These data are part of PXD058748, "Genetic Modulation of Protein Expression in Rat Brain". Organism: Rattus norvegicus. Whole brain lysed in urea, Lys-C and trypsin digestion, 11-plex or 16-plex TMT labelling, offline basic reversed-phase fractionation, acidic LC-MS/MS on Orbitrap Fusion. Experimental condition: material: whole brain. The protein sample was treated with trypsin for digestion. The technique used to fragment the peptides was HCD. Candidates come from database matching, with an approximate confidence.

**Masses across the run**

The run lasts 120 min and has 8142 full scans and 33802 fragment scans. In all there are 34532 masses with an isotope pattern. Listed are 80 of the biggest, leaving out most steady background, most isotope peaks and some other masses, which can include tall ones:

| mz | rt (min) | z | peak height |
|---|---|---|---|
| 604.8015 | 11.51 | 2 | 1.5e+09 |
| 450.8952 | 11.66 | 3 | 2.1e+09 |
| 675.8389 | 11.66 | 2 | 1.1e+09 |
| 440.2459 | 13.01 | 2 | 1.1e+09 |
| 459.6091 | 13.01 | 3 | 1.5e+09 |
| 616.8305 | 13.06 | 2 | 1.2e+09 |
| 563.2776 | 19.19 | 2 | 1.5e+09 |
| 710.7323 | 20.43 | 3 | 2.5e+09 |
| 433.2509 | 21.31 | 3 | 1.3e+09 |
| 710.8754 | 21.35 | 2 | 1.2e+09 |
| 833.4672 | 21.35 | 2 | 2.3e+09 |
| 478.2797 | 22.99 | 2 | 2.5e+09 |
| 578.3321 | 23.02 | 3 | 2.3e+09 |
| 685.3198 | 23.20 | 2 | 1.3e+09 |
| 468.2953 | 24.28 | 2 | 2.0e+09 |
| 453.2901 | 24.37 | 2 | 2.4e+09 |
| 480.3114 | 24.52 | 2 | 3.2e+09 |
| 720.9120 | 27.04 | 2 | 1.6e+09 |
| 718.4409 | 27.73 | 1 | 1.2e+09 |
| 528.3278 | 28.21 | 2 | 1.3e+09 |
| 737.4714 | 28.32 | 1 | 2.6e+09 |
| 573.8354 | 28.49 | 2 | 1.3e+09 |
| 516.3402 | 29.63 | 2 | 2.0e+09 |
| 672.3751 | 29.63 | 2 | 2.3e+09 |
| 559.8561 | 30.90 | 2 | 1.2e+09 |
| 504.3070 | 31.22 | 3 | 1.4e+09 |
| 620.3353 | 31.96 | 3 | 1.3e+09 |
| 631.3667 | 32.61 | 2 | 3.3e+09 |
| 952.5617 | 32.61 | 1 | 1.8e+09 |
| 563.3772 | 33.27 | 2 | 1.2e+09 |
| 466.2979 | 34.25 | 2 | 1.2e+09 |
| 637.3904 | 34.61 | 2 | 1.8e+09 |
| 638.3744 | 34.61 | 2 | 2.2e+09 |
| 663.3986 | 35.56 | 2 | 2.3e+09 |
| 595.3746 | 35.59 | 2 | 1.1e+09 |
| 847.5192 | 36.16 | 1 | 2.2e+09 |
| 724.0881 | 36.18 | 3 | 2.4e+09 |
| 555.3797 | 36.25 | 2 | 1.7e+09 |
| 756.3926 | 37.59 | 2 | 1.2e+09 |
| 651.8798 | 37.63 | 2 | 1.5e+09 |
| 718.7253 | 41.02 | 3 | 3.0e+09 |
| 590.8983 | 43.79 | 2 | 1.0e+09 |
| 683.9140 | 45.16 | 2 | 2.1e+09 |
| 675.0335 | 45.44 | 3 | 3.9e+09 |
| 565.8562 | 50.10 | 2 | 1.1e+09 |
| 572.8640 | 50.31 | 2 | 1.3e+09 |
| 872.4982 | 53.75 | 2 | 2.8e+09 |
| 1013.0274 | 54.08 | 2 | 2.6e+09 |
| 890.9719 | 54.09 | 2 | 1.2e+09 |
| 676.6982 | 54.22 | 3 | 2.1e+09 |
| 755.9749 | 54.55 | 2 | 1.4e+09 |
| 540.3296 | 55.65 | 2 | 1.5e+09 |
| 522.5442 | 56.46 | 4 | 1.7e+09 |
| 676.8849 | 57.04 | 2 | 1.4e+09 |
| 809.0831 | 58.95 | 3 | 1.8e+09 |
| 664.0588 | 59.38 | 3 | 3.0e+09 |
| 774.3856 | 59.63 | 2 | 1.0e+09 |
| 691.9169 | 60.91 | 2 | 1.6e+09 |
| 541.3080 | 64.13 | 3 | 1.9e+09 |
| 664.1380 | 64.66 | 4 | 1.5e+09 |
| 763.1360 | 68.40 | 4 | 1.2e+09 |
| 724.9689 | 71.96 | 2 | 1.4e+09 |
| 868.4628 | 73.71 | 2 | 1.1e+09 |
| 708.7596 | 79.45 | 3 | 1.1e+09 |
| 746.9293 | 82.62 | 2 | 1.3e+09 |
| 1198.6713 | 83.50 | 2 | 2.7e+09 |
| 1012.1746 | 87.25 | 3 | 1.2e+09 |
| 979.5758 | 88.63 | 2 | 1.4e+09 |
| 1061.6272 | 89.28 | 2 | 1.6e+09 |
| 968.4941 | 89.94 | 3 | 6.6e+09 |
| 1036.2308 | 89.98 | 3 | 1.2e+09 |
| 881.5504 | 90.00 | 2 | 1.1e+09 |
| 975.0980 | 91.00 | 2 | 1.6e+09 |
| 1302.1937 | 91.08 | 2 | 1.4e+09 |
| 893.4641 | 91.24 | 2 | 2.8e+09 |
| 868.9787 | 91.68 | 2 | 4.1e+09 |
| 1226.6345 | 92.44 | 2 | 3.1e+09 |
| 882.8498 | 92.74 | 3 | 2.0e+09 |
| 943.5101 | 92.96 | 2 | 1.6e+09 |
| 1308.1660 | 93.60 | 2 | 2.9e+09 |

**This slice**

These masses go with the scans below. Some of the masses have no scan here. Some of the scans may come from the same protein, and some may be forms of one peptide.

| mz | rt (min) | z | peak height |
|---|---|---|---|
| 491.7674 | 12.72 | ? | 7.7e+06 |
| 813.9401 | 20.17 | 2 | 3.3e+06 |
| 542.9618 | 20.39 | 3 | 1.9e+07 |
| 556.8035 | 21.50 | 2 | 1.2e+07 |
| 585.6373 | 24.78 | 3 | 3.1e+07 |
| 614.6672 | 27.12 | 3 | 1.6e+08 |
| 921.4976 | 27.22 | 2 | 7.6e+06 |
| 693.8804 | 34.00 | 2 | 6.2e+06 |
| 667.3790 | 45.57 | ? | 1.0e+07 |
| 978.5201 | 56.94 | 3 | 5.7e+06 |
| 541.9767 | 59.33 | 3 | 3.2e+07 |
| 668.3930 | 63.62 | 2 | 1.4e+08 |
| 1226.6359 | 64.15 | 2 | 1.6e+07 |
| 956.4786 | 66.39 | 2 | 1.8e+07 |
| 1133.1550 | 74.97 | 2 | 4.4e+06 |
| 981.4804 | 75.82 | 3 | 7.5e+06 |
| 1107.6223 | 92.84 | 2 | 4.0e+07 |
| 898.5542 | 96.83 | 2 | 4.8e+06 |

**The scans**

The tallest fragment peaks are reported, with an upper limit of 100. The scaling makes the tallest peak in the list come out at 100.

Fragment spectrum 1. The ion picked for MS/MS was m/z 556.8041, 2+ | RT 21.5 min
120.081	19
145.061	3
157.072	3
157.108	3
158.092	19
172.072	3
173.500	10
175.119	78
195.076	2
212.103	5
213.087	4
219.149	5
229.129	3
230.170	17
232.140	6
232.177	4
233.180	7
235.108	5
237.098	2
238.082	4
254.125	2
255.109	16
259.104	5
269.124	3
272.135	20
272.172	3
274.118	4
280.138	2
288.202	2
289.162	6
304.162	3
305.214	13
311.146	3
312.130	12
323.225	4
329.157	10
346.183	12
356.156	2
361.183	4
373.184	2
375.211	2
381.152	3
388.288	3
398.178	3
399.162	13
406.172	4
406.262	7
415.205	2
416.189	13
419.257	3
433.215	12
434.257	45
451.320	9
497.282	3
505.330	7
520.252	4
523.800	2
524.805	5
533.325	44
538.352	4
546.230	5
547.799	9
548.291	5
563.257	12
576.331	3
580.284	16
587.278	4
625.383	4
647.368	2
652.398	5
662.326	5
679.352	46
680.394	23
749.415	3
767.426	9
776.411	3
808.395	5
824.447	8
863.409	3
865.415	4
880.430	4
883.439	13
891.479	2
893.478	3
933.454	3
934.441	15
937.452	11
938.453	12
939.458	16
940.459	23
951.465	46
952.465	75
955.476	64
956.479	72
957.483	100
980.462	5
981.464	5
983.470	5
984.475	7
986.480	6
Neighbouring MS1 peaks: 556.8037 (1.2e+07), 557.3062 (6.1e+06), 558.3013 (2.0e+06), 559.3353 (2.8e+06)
Fragment matches: immonium F (120.081), y1-18 (157.108), y1-17 (158.092), y1 (175.119), internal SGN (259.104), y2-17 (272.135), y2 (289.162), whole tag (305.214), y3-17 (329.157), y3 (346.183), internal FSGN (406.172), a1 (406.262), y4-18 (415.205), y4-17 (416.189), y4 (433.215), b1 (434.257), a2 (505.330), b2 (533.325), prec-18^2+ (547.799), prec-17^2+ (548.291), y5-17 (563.257), y5 (580.284), a3 (652.398), y6-17 (662.326), y6 (679.352), b3 (680.394), b4-18 (749.415), b4 (767.426), b5 (824.447)
Match: [+304.2071]-EVFSGNR
Confidence in the match: high, 99%

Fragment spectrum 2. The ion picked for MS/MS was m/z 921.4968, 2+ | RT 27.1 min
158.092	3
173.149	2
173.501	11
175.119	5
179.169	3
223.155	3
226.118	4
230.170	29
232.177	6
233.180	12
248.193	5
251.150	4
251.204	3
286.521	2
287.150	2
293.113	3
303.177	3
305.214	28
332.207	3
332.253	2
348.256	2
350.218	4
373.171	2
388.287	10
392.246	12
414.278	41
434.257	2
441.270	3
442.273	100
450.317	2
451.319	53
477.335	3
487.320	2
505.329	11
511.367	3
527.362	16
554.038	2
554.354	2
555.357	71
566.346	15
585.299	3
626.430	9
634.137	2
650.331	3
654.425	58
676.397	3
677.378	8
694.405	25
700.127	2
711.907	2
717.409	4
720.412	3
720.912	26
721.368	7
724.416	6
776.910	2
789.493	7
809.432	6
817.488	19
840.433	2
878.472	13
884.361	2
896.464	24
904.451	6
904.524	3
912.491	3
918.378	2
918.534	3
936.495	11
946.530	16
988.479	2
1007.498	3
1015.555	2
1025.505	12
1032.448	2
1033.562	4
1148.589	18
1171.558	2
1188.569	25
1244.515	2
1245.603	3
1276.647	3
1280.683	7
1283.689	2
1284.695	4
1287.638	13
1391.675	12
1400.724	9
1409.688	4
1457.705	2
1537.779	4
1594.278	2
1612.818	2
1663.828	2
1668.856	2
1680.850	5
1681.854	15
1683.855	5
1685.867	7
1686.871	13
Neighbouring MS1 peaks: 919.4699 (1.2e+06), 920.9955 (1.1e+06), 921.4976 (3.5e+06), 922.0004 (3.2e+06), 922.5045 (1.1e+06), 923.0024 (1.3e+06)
Fragment matches: internal YE (293.113), whole tag (305.214), a1 (414.278), b1 (442.273), y1 (451.319), a2 (527.362), b2 (555.357), y2 (566.346), a3 (626.430), b3 (654.425), y3-18 (676.397), y3-17 (677.378), y3 (694.405), a4 (789.493), y4 (809.432), b4 (817.488), y5 (896.464), prec-18^2+ (912.491), a5 (918.534), b5 (946.530), y6-18 (1007.498), b6-18 (1015.555), y6 (1025.505), b6 (1033.562), b7 (1148.589), y7 (1188.569), b8 (1276.647), y8 (1287.638), b9 (1391.675), y9 (1400.724)
Match: [+304.2071]-HLVYESDQDK[+304.2071]
Confidence in the match: high, 99%

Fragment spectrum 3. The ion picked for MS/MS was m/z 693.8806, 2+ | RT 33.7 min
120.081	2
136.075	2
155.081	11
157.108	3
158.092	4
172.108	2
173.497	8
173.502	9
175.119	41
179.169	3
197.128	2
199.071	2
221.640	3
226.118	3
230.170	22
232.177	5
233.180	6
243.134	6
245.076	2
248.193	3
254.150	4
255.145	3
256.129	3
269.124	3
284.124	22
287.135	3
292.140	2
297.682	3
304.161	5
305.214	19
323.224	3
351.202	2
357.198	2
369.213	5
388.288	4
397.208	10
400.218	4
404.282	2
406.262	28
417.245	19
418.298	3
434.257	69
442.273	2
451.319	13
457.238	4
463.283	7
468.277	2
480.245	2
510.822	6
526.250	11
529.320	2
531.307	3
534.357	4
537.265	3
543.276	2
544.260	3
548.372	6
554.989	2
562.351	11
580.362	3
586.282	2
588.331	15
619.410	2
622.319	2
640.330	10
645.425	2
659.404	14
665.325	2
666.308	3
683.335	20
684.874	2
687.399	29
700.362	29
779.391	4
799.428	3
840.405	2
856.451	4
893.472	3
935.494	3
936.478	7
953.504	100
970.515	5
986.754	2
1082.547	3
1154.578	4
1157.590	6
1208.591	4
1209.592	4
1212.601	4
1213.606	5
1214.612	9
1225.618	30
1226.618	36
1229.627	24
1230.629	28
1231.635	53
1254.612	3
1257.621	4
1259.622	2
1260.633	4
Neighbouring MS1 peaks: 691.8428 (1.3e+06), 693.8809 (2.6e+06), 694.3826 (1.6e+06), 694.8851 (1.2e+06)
Fragment matches: internal PG (155.081), y1-18 (157.108), y1-17 (158.092), y1 (175.119), internal VP (197.128), internal EL (243.134), internal PGV (254.150), internal PGE (284.124), y2-17 (287.135), y2 (304.161), whole tag (305.214), internal PGVP (351.202), internal PGEL (397.208), y7^2+ (400.218), a1 (406.262), y3 (417.245), b1 (434.257), internal PGELE (526.250), b2 (531.307), internal PGVPGE (537.265), y5-17 (586.282), b3 (588.331), a4 (659.404), y6-17 (683.335), prec-18^2+ (684.874), b4 (687.399), y6 (700.362), y7 (799.428), y8 (856.451), y9-18 (935.494), y9-17 (936.478), y9 (953.504), b7 (970.515)
Match: [+304.2071]-EPGVPGELER
Confidence in the match: high, 99%

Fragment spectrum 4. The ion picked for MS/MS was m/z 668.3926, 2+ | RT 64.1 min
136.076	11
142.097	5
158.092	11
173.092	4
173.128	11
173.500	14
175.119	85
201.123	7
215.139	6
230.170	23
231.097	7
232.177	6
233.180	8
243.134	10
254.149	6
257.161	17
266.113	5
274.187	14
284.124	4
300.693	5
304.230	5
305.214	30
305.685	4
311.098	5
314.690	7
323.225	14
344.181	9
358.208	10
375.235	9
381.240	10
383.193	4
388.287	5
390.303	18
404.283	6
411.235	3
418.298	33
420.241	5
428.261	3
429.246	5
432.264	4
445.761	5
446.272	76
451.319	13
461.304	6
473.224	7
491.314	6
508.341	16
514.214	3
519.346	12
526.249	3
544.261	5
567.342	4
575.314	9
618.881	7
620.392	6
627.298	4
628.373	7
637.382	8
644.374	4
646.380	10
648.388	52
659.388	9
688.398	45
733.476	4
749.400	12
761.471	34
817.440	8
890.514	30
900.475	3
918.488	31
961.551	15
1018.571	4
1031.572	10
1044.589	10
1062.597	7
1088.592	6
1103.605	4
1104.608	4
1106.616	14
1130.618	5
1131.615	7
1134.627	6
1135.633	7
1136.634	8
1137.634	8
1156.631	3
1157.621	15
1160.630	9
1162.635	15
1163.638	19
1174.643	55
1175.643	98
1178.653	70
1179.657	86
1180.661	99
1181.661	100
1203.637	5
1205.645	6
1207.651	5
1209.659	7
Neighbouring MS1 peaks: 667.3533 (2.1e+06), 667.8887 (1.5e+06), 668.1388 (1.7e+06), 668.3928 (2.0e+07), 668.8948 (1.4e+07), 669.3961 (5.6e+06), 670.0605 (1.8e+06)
Fragment matches: y1-17 (158.092), y1 (175.119), y2-17 (257.161), y2 (274.187), whole tag (305.214), internal TEL (344.181), y3-17 (358.208), y3 (375.235), a1 (390.303), b1 (418.298), y4-18 (428.261), y4-17 (429.246), y4 (446.272), internal TELE (473.224), b2 (519.346), y5 (575.314), a3 (620.392), b3 (648.388), prec-18^2+ (659.388), y6 (688.398), a4 (733.476), b4 (761.471), y7 (817.440), b5 (890.514), y8-18 (900.475), y8 (918.488), b6 (961.551), b7-18 (1044.589), b7 (1062.597)
Match: [+304.2071]-LTELEATVR
Confidence in the match: high, 99%

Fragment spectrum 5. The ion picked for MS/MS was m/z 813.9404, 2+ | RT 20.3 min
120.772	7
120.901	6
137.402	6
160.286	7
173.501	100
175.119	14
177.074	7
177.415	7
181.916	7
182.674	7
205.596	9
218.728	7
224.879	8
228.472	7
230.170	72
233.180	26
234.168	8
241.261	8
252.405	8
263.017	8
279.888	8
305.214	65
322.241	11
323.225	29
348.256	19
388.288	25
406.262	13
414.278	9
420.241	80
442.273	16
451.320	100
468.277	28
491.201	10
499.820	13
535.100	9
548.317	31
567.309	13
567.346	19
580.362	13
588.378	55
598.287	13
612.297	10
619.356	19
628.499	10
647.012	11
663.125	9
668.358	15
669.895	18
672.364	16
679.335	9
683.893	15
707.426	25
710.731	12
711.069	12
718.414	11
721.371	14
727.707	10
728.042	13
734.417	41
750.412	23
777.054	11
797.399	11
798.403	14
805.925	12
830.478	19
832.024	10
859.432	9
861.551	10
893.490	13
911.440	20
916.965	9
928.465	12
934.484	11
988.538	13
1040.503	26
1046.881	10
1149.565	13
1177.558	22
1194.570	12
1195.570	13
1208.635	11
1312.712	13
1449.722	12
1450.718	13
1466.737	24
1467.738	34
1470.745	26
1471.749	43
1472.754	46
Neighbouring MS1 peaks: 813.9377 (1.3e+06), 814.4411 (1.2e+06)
Fragment matches: whole tag (305.214), b1 (420.241), y1 (451.320), b2 (567.309), y2 (588.378), b3 (668.358), b4 (797.399), y4 (830.478), b5 (911.440)
Match: [+304.2071]-DFTENQHK[+304.2071]
Confidence in the match: high, 99%

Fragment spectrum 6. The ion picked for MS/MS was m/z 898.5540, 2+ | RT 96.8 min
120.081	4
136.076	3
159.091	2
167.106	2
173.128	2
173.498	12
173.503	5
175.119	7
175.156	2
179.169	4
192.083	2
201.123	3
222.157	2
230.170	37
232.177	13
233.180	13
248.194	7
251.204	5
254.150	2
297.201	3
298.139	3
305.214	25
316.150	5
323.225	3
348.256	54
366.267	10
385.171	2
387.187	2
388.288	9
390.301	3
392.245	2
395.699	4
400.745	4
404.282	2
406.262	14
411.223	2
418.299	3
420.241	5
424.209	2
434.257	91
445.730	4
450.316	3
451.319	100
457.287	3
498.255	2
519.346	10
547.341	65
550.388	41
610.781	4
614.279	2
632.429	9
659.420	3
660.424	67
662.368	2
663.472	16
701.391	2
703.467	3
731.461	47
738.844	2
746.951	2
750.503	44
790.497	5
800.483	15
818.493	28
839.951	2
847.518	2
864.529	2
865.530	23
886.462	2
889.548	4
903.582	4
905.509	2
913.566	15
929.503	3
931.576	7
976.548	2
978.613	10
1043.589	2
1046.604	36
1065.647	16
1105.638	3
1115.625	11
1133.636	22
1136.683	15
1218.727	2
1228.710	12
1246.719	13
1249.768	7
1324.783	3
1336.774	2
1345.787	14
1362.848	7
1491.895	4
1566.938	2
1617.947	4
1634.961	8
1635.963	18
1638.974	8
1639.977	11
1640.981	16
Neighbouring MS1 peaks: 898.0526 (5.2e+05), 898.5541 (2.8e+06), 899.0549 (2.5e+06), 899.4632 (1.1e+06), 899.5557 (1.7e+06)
Fragment matches: internal SI-28 (173.128), internal SI (201.123), internal SID-18 (298.139), whole tag (305.214), internal SID (316.150), internal ASID (387.187), a1 (406.262), b1 (434.257), y1 (451.319), a2 (519.346), b2 (547.341), y2 (550.388), a3 (632.429), b3 (660.424), y3 (663.472), a4 (703.467), b4 (731.461), y4 (750.503), a5 (790.497), b5-18 (800.483), b5 (818.493), y5-18 (847.518), y5 (865.530), prec-18^2+ (889.548), a6 (903.582), b6-18 (913.566), b6 (931.576), y6 (978.613), b7 (1046.604), y7 (1065.647), a8 (1105.638), b8-18 (1115.625), b8 (1133.636), y8 (1136.683), a9 (1218.727), b9-18 (1228.710), b9 (1246.719), y9 (1249.768), b10 (1345.787), y10 (1362.848)
Match: [+304.2071]-ELLASIDSLVK[+304.2071]
Confidence in the match: high, 99%

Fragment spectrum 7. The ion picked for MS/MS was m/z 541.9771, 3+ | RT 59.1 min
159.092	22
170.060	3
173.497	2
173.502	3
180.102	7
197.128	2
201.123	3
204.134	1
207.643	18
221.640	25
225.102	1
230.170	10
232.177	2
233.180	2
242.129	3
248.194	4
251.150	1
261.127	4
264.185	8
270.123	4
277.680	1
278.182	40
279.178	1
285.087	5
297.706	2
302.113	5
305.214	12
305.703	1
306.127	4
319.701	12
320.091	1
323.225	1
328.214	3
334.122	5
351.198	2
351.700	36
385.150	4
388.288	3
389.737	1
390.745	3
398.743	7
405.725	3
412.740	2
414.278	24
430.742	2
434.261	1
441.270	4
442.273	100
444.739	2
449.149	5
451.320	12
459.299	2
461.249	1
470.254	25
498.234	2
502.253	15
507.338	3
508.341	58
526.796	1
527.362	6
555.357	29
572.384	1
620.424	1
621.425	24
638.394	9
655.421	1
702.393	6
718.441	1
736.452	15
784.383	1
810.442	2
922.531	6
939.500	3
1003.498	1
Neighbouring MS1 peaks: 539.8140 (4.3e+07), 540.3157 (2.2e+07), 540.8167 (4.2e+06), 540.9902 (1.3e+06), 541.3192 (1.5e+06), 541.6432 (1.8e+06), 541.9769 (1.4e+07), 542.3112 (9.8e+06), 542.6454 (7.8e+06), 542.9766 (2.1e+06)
Fragment matches: immonium W (159.092), b1^2+ (221.640), internal LM[+15.9949] (261.127), b2^2+ (278.182), internal WD (302.113), whole tag (305.214), internal M[+15.9949]W-28 (306.127), internal M[+15.9949]W (334.122), b3^2+ (351.700), a1 (414.278), b1 (442.273), b4^2+ (444.739), internal M[+15.9949]WD (449.149), y1 (451.320), b5^2+ (502.253), y2 (508.341), a2 (527.362), b2 (555.357), y3 (621.425), b3-64 (638.394), b3 (702.393), y4-18 (718.441), y4 (736.452), y5 (922.531), b5-64 (939.500), b5 (1003.498)
Match: [+304.2071]-HLM[+15.9949]WDLGK[+304.2071]
Confidence in the match: high, 99%

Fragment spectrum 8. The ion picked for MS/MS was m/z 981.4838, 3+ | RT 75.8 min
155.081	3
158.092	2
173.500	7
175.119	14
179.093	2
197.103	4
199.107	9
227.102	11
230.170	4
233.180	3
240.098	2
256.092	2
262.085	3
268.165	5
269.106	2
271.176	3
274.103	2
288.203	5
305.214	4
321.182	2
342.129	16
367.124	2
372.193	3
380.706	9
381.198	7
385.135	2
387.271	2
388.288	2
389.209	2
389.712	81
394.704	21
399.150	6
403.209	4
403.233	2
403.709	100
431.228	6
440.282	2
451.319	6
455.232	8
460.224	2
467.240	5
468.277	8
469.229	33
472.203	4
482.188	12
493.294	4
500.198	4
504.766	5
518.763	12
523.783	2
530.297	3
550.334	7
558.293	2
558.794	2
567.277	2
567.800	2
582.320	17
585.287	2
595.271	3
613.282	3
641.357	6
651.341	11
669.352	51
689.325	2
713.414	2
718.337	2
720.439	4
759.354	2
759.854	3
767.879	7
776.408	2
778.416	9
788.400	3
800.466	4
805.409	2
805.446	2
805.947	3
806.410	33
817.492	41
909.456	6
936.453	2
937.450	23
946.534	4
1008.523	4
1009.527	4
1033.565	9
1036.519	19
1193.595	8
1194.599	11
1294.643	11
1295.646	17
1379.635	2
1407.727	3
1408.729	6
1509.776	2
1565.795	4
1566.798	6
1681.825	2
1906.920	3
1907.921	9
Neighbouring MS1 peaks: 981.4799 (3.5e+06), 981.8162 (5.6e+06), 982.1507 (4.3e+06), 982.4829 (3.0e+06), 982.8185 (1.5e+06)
Fragment matches: internal PG (155.081), y1-17 (158.092), y1 (175.119), internal PE-28 (199.107), internal PE (227.102), internal DGT-18 (256.092), internal TC[+57.0215] (262.085), internal PGI (268.165), internal HM (269.106), y2-17 (271.176), internal DGT (274.103), y2 (288.203), whole tag (305.214), internal PED (342.129), y3 (387.271), b4-18^2+ (394.704), internal PEDG (399.150), b4^2+ (403.709), internal PGIY (431.228), a1 (440.282), b5-18^2+ (460.224), b1 (468.277), b5^2+ (469.229), internal PEDGT (500.198), b6^2+ (518.763), internal PGIYV (530.297), y4 (550.334), b2 (582.320), internal PEDGTL (613.282), a3 (641.357), b3-18 (651.341), b3 (669.352), b9^2+ (689.325), y6 (720.439), b11-18^2+ (759.354), b11-18^2+ iso1 (759.854), a4 (778.416), b4-18 (788.400), y7-17 (800.466), b4 (806.410), y7 (817.492), a5 (909.456), b5 (937.450), y8 (946.534), a6 (1008.523), a6 iso1 (1009.527), y9 (1033.565), b6 (1036.519), y10 (1193.595), y10 iso1 (1194.599), y11 (1294.643), y11 iso1 (1295.646), y12 (1407.727), y14 (1565.795), y14 iso1 (1566.798), y17 (1906.920)
Match: [+304.2071]-YNSHMVPEDGTLTC[+57.0215]SEPGIYVLR
Confidence in the match: high, 99%

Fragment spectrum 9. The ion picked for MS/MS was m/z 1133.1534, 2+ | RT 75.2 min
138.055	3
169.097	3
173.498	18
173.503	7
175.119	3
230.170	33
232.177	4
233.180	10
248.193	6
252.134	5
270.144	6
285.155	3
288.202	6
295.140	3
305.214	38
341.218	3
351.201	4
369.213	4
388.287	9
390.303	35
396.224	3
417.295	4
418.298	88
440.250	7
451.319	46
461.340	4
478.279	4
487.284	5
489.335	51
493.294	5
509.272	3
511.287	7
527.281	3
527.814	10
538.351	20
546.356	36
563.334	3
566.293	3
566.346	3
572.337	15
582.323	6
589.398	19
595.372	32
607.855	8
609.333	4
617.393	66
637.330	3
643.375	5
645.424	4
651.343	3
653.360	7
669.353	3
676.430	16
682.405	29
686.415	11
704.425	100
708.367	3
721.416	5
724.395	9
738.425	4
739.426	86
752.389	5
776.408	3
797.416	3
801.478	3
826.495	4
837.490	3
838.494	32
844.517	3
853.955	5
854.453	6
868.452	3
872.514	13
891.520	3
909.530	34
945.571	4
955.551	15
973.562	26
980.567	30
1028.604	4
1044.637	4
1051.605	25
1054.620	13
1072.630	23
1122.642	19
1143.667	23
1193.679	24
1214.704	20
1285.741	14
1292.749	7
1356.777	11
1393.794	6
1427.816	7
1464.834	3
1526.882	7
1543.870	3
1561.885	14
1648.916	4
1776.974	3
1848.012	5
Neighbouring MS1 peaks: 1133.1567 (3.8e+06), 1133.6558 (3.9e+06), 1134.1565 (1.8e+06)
Fragment matches: internal PA (169.097), internal PAT-18 (252.134), internal PAT (270.144), internal AAAA (285.155), whole tag (305.214), internal PATV (369.213), a1 (390.303), b1 (418.298), internal PATVA (440.250), y1 (451.319), a2 (461.340), b2 (489.335), internal PATVAA (511.287), y2 (538.351), b3 (546.356), a4 (589.398), y3 (595.372), b4 (617.393), a5 (676.430), y4 (682.405), b5-18 (686.415), b5 (704.425), y5-18 (721.416), y5 (739.426), b6 (801.478), y6 (838.494), a7 (844.517), b7 (872.514), y7-18 (891.520), y7 (909.530), a8 (945.571), b8-18 (955.551), b8 (973.562), y8 (980.567), a9 (1044.637), y9 (1051.605), b9-18 (1054.620), b9 (1072.630), y10 (1122.642), b10 (1143.667), y11 (1193.679), b11 (1214.704), b12 (1285.741), y12 (1292.749), b13 (1356.777), y13 (1393.794), b14 (1427.816), y14 (1464.834), b15 (1526.882), y15-18 (1543.870), y15 (1561.885), y16 (1648.916), y18 (1776.974), y19 (1848.012)
Match: [+304.2071]-LAGASPATVAAAAAVGSGSK[+304.2071]
Confidence in the match: high, 99%

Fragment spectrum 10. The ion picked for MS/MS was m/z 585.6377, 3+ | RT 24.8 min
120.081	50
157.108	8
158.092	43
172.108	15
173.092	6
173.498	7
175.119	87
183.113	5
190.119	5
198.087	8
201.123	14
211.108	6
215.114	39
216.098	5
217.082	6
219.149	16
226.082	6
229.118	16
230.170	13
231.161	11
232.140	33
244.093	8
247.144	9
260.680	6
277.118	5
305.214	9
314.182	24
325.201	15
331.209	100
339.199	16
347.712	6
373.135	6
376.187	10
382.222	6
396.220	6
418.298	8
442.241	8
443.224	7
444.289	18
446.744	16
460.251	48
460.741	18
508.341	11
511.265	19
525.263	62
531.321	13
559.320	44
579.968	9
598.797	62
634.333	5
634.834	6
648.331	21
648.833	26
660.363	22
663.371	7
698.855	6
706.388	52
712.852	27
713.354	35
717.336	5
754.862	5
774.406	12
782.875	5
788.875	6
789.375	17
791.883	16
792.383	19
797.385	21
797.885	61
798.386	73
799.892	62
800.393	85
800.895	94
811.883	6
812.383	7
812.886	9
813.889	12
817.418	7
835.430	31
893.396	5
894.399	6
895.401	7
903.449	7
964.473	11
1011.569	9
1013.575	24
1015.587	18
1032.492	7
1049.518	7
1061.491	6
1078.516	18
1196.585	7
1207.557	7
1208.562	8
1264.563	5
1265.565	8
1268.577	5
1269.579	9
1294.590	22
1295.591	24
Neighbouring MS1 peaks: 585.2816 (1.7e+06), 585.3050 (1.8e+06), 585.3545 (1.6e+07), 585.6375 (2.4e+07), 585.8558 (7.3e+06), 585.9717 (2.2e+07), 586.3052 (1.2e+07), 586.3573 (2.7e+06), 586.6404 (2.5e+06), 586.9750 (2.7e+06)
Fragment matches: immonium F (120.081), y1-18 (157.108), y1-17 (158.092), y1 (175.119), internal VE-28 (201.123), internal VE-18 (211.108), y2-17 (215.114), internal EN-28 (216.098), internal SE (217.082), internal FV-28 (219.149), internal EN-18 (226.082), internal VE (229.118), b1^2+ (231.161), y2 (232.140), internal EN (244.093), internal FV (247.144), internal EF (277.118), whole tag (305.214), y3-17 (314.182), y3 (331.209), b3^2+ (339.199), internal ENE (373.135), internal EFV (376.187), b4^2+ (396.220), y4-18 (442.241), y4-17 (443.224), y4 (460.251), b5^2+ (460.741), b6^2+ (525.263), b2-17 (531.321), y5 (559.320), prec-17^3+ (579.968), b7^2+ (598.797), b8^2+ (648.331), b8^2+ iso1 (648.833), b3-17 (660.363), y6 (706.388), b9^2+ (712.852), b9^2+ iso1 (713.354), b4-17 (774.406), y7-18 (817.418), y7 (835.430), b5-17 (903.449), y8 (964.473), b6-17 (1032.492), b6 (1049.518), y9-17 (1061.491), y9 (1078.516), b7 (1196.585), y10 (1207.557), y10 iso1 (1208.562), y11 (1294.590), y11 iso1 (1295.591)
Match: [+304.2071]-RSENEEFVEVGR
Confidence in the match: high, 99%

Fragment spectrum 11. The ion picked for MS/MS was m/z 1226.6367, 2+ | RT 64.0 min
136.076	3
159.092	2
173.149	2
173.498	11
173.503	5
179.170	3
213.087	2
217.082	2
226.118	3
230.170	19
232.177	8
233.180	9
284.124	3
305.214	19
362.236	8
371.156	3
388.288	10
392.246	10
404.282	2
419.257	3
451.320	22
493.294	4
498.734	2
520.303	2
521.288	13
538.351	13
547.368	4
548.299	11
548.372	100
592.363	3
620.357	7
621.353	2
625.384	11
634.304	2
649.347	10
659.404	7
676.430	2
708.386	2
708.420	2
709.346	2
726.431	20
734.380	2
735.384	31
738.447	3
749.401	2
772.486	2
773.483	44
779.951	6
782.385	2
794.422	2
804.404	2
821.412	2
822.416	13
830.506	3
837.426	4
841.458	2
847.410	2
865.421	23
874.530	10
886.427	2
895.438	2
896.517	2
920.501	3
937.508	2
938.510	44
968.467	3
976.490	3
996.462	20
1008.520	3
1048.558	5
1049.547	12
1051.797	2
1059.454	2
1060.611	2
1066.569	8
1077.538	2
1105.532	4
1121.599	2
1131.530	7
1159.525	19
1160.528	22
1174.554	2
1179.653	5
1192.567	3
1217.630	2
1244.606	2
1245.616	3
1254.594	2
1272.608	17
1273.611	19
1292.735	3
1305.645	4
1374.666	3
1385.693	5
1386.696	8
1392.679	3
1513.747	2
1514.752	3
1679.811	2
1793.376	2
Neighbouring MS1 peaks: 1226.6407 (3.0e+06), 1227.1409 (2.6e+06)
Fragment matches: immonium W (159.092), internal PGE (284.124), whole tag (305.214), internal SPGE (371.156), b1 (392.246), y1 (451.320), a2 (493.294), b2 (521.288), y2 (548.372), a3 (592.363), b3 (620.357), y3-17 (659.404), y3 (676.430), b4 (735.384), y4 (773.483), a5 (794.422), b5-18 (804.404), b5 (822.416), y5 (874.530), b7 (976.490), y6 (1060.611), a8 (1077.538), b8 (1105.532), b9-18 (1174.554), b9 (1192.567), prec-18^2+ (1217.630), b10 (1305.645), b11-18 (1374.666), b11 (1392.679), b13 (1679.811)
Match: [+304.2071]-SEVDSPGESLSWTPQPK[+304.2071]
Confidence in the match: fairly high, 90%
Looks chimeric with: [+304.2071]-GGETSEMYLIQPDTSSK[+304.2071], 2+, precursor 1226.13. Ions: b2 (419.257), y2 (538.351), b3 (548.299), y3 (625.384), b4 (649.347), y4 (726.431), y5 (841.458), b6 (865.421), y6 (938.510), b7 (996.462), y7 (1066.569), b8 (1159.525), y8 (1179.653), b9 (1272.608), y9 (1292.735), b10 (1385.693), b11 (1513.747)

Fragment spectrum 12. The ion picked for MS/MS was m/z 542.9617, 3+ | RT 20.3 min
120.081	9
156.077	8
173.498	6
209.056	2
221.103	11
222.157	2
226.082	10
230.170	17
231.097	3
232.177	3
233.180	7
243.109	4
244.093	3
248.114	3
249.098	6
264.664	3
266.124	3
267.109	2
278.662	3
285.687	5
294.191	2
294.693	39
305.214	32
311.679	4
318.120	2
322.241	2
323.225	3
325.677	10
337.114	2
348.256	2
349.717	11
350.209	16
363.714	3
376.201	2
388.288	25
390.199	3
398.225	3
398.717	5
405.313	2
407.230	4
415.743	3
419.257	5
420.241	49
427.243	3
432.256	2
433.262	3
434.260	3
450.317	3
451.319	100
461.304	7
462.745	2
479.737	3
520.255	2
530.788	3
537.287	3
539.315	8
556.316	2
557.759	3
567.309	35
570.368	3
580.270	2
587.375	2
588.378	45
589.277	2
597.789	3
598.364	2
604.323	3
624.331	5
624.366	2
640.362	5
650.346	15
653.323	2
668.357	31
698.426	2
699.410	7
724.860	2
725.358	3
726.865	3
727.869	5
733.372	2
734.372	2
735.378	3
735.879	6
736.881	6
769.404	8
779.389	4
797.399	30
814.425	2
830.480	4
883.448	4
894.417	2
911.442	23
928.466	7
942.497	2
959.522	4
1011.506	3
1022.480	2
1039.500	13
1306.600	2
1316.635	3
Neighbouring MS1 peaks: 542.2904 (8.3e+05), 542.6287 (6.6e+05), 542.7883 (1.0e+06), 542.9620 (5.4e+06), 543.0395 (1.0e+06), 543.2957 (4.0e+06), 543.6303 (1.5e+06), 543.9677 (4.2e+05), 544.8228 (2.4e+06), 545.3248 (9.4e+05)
The same neutral mass as scan 5, at another charge and at about the same time. The peaks in common include scan 5's b1, b2, b3, b4, b5, y1, y2 and y4.
Fragment matches: immonium F (120.081), internal EN-18 (226.082), internal TE (231.097), internal NQ (243.109), internal EN (244.093), internal QH (266.124), y2^2+ (294.693), whole tag (305.214), y3-17^2+ (350.209), y4-17^2+ (407.230), y4^2+ (415.743), b1 (420.241), y1 (451.319), y6^2+ (530.788), prec-17^3+ (537.287), a2 (539.315), b2 (567.309), y2-18 (570.368), b7-17^2+ (580.270), y2 (588.378), y7^2+ (604.323), a3 (640.362), b3-18 (650.346), b3 (668.357), y3-18 (698.426), y3-17 (699.410), a4 (769.404), b4-18 (779.389), b4 (797.399), y4 (830.480), a5 (883.448), b5-17 (894.417), b5 (911.442), y5-17 (942.497), y5 (959.522), a6 (1011.506), b6-17 (1022.480), b6 (1039.500)
Match: [+304.2071]-DFTENQHK[+304.2071]
Confidence in the match: high, 99%

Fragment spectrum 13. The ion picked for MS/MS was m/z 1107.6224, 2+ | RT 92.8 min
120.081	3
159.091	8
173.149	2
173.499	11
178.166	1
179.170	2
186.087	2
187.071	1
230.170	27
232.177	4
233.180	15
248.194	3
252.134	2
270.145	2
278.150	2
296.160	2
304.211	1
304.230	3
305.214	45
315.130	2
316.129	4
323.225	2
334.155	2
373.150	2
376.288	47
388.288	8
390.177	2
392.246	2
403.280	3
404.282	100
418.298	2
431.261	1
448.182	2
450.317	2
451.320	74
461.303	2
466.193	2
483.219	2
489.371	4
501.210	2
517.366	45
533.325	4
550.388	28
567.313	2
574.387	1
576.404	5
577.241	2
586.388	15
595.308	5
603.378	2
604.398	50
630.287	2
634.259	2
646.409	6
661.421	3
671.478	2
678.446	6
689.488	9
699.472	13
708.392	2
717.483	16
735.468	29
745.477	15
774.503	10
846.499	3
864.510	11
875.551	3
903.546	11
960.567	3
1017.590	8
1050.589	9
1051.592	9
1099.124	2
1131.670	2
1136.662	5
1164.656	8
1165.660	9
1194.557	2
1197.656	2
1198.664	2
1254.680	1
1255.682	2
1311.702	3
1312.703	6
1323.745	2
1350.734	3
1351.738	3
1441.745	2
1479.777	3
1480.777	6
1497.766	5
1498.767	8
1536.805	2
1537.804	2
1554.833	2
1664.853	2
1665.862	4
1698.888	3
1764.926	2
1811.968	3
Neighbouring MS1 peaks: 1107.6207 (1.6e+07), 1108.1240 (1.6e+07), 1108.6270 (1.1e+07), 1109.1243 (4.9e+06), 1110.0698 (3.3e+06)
Fragment matches: immonium F (120.081), immonium W (159.091), internal GQ (186.087), internal GE (187.071), whole tag (305.214), internal EGQ (315.130), internal WE (316.129), internal FW (334.155), internal WEG (373.150), a1 (376.288), b1 (404.282), y1 (451.320), a2 (489.371), internal WEGQ (501.210), b2 (517.366), y2 (550.388), a3 (576.404), b3-18 (586.388), b3 (604.398), y3-17 (661.421), y3 (678.446), a4 (689.488), b4-18 (699.472), b4 (717.483), y4 (735.468), b5 (774.503), y5-18 (846.499), y5 (864.510), a6 (875.551), b6 (903.546), b7 (960.567), b8 (1017.590), y6 (1050.589), y6 iso1 (1051.592), a9 (1136.662), b9 (1164.656), b9 iso1 (1165.660), y7 (1197.656), y7 iso1 (1198.664), y8 (1254.680), y9 (1311.702), b10 (1350.734), b10 iso1 (1351.738), b11 (1479.777), y11 (1497.766), y11 iso1 (1498.767), b12 (1536.805), b12 iso1 (1537.804), b13 (1664.853)
Match: [+304.2071]-VLSIGEGGFWEGQVK[+304.2071]
Confidence in the match: high, 99%

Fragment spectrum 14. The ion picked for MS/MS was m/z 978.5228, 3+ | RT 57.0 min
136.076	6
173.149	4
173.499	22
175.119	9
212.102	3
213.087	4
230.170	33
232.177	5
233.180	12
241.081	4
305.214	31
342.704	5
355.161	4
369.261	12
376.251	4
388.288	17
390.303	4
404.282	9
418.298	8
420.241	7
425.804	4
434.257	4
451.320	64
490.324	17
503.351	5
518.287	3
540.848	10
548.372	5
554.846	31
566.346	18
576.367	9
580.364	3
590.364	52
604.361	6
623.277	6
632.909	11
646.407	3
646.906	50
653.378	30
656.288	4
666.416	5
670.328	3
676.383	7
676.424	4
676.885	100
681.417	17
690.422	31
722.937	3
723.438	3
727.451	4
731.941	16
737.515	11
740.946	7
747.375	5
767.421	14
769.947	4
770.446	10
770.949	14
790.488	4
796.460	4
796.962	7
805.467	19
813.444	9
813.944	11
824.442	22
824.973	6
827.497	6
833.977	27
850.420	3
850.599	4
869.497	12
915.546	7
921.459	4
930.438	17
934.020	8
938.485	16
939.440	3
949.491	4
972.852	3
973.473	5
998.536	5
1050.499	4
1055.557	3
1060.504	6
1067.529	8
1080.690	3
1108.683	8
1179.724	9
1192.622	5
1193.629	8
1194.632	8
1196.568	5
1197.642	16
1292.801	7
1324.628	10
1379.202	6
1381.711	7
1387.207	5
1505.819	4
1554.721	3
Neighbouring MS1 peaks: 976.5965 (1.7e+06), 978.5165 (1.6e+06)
Fragment matches: whole tag (305.214), b1^2+ (369.261), b2^2+ (425.804), y1 (451.320), b3^2+ (490.324), b4^2+ (554.846), y2 (566.346), b5^2+ (590.364), b6^2+ (646.906), y3 (653.378), b7-18^2+ (681.417), b7^2+ (690.422), b8-18^2+ (731.941), b1 (737.515), b8^2+ (740.946), y4 (767.421), b9-18^2+ (796.460), b9-18^2+ iso1 (796.962), b9^2+ (805.467), y5 (824.442), b10-18^2+ (824.973), b10^2+ (833.977), b2 (850.599), b11^2+ (869.497), y6-17 (921.459), b12^2+ (934.020), y6 (938.485), prec-17^3+ (972.852), b13^2+ (998.536), y7-17 (1050.499), b14^2+ (1055.557), y7 (1067.529), a4 (1080.690), b4 (1108.683), b5 (1179.724), y8 (1196.568), b6 (1292.801), y10 (1324.628), y12 (1554.721)
Match: [+304.2071]-K[+304.2071]LEEALSTEGAEENGNSDK[+304.2071]
Confidence in the match: high, 99%

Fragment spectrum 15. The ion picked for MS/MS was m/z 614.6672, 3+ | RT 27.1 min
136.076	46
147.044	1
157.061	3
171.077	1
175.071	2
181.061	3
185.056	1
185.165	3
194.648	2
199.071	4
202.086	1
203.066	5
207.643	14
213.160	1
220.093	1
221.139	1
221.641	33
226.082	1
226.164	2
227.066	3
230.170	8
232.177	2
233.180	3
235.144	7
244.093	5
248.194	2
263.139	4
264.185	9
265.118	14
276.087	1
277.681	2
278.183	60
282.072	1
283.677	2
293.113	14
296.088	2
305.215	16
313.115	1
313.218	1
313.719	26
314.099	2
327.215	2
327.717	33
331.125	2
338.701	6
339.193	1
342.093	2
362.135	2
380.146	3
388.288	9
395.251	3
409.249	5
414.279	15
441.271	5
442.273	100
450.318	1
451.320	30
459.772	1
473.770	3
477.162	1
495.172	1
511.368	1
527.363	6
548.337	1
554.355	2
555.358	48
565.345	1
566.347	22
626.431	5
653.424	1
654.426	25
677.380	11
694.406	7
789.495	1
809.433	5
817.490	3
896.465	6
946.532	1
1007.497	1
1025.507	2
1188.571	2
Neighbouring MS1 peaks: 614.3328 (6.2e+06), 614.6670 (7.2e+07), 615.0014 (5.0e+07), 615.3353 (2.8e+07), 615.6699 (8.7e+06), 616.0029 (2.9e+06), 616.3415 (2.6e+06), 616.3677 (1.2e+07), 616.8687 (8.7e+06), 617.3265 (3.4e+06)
The same neutral mass as scan 2, in a different charge state and at about the same time. Shared peaks include that scan's b5, y1, y2, y3, y4, y5, y6 and y7.
Fragment matches: immonium Y (136.076), internal SD-28 (175.071), internal SD-18 (185.056), internal LV-28 (185.165), internal SD (203.066), internal LV (213.160), b1^2+ (221.641), y1^2+ (226.164), internal VY-28 (235.144), internal DQ (244.093), internal VY (263.139), internal YE-28 (265.118), b2^2+ (278.183), y2^2+ (283.677), internal YE (293.113), whole tag (305.215), internal SDQ-18 (313.115), b3^2+ (327.717), internal SDQ (331.125), y3-18^2+ (338.701), y3-17^2+ (339.193), internal YES-18 (362.135), internal YES (380.146), b4^2+ (409.249), a1 (414.279), b1 (442.273), y1 (451.320), b5^2+ (473.770), internal YESD (495.172), a2 (527.363), y2-18 (548.337), b2 (555.358), y2 (566.347), a3 (626.431), b3 (654.426), y3-17 (677.380), y3 (694.406), a4 (789.495), y4 (809.433), b4 (817.490), y5 (896.465), b5 (946.532), y6-18 (1007.497), y6 (1025.507), y7 (1188.571)
Match: [+304.2071]-HLVYESDQDK[+304.2071]
Confidence in the match: high, 99%

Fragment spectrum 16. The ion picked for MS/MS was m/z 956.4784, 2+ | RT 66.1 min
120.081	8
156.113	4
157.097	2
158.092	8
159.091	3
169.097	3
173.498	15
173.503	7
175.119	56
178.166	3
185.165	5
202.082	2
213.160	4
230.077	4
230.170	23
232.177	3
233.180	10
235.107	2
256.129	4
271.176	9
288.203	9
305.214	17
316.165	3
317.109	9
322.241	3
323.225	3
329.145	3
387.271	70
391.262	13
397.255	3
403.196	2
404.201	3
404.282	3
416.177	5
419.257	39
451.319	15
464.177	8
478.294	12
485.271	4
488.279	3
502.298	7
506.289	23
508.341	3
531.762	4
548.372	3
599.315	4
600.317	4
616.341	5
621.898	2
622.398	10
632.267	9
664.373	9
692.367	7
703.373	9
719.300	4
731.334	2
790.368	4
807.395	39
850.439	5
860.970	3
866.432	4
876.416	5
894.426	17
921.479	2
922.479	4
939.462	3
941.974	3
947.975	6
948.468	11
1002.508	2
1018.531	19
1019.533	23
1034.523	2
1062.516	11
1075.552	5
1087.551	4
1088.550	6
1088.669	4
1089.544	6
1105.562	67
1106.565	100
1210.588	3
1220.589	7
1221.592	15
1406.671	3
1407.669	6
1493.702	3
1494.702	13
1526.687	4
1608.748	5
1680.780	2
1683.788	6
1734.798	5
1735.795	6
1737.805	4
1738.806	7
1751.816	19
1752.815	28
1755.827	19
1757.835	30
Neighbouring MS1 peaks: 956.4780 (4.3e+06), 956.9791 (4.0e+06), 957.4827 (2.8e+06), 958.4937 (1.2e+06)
Fragment matches: immonium F (120.081), y1-17 (158.092), immonium W (159.091), internal PA (169.097), y1 (175.119), internal VI-28 (185.165), internal SN (202.082), internal VI (213.160), internal ND (230.077), internal FS (235.107), internal SPA (256.129), y2-17 (271.176), y2 (288.203), whole tag (305.214), internal PAF (316.165), internal SND (317.109), internal NDV (329.145), y3 (387.271), a1 (391.262), internal SPAF (403.196), internal SNDV (416.177), b1 (419.257), internal FSND (464.177), a2 (478.294), y4-17 (485.271), b2-18 (488.279), y4 (502.298), b2 (506.289), y5-17 (599.315), y5 (616.341), internal PAFSND (632.267), a3 (664.373), b3 (692.367), y6 (703.373), b4-17 (790.368), b4 (807.395), y7 (850.439), a5 (866.432), b5-18 (876.416), b5 (894.426), y8 (921.479), y9 (1018.531), y9 iso1 (1019.533), a7 (1034.523), b7 (1062.516), y10-18 (1087.551), y10 (1105.562), y11 (1220.589), y12 (1406.671), y13 (1493.702)
Match: [+304.2071]-NSWDSPAFSNDVIR
Confidence in the match: high, 99%

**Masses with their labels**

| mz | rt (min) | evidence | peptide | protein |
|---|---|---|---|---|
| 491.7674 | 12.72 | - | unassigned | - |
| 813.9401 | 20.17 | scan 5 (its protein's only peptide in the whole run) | [+304.2071]-DFTENQHK[+304.2071] | Usp8 (rests on one peptide) |
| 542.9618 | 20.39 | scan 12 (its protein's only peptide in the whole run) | [+304.2071]-DFTENQHK[+304.2071] | Usp8 (rests on one peptide) |
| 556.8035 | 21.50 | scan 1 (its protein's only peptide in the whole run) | [+304.2071]-EVFSGNR | Spats2 (rests on one peptide) |
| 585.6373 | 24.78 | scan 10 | [+304.2071]-RSENEEFVEVGR | Prkar1a |
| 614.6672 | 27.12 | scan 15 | [+304.2071]-HLVYESDQDK[+304.2071] | Calu |
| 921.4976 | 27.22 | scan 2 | [+304.2071]-HLVYESDQDK[+304.2071] | Calu |
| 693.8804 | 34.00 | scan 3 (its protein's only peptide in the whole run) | [+304.2071]-EPGVPGELER | Putative myosin IIC (Q9EPH3) (rests on one peptide) |
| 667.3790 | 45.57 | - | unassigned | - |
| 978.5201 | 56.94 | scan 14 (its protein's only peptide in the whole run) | [+304.2071]-K[+304.2071]LEEALSTEGAEENGNSDK[+304.2071] | Ppm1g (rests on one peptide) |
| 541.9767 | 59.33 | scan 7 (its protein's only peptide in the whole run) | [+304.2071]-HLM[+15.9949]WDLGK[+304.2071] | Sdhc (rests on one peptide) |
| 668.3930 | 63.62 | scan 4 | [+304.2071]-LTELEATVR | Dctn2 |
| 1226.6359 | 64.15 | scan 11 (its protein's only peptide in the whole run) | [+304.2071]-SEVDSPGESLSWTPQPK[+304.2071] | KIAA1671 homolog (A0A8I6AS67) (rests on one peptide) |
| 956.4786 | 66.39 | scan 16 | [+304.2071]-NSWDSPAFSNDVIR | Iqsec1 |
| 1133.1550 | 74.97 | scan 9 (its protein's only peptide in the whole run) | [+304.2071]-LAGASPATVAAAAAVGSGSK[+304.2071] | Flii (rests on one peptide) |
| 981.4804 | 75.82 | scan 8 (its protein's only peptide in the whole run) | [+304.2071]-YNSHMVPEDGTLTC[+57.0215]SEPGIYVLR | Sec14l2 (rests on one peptide) |
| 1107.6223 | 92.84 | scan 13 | [+304.2071]-VLSIGEGGFWEGQVK[+304.2071] | Shank1 |
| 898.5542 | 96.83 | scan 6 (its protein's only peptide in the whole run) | [+304.2071]-ELLASIDSLVK[+304.2071] | Sil1 (rests on one peptide) |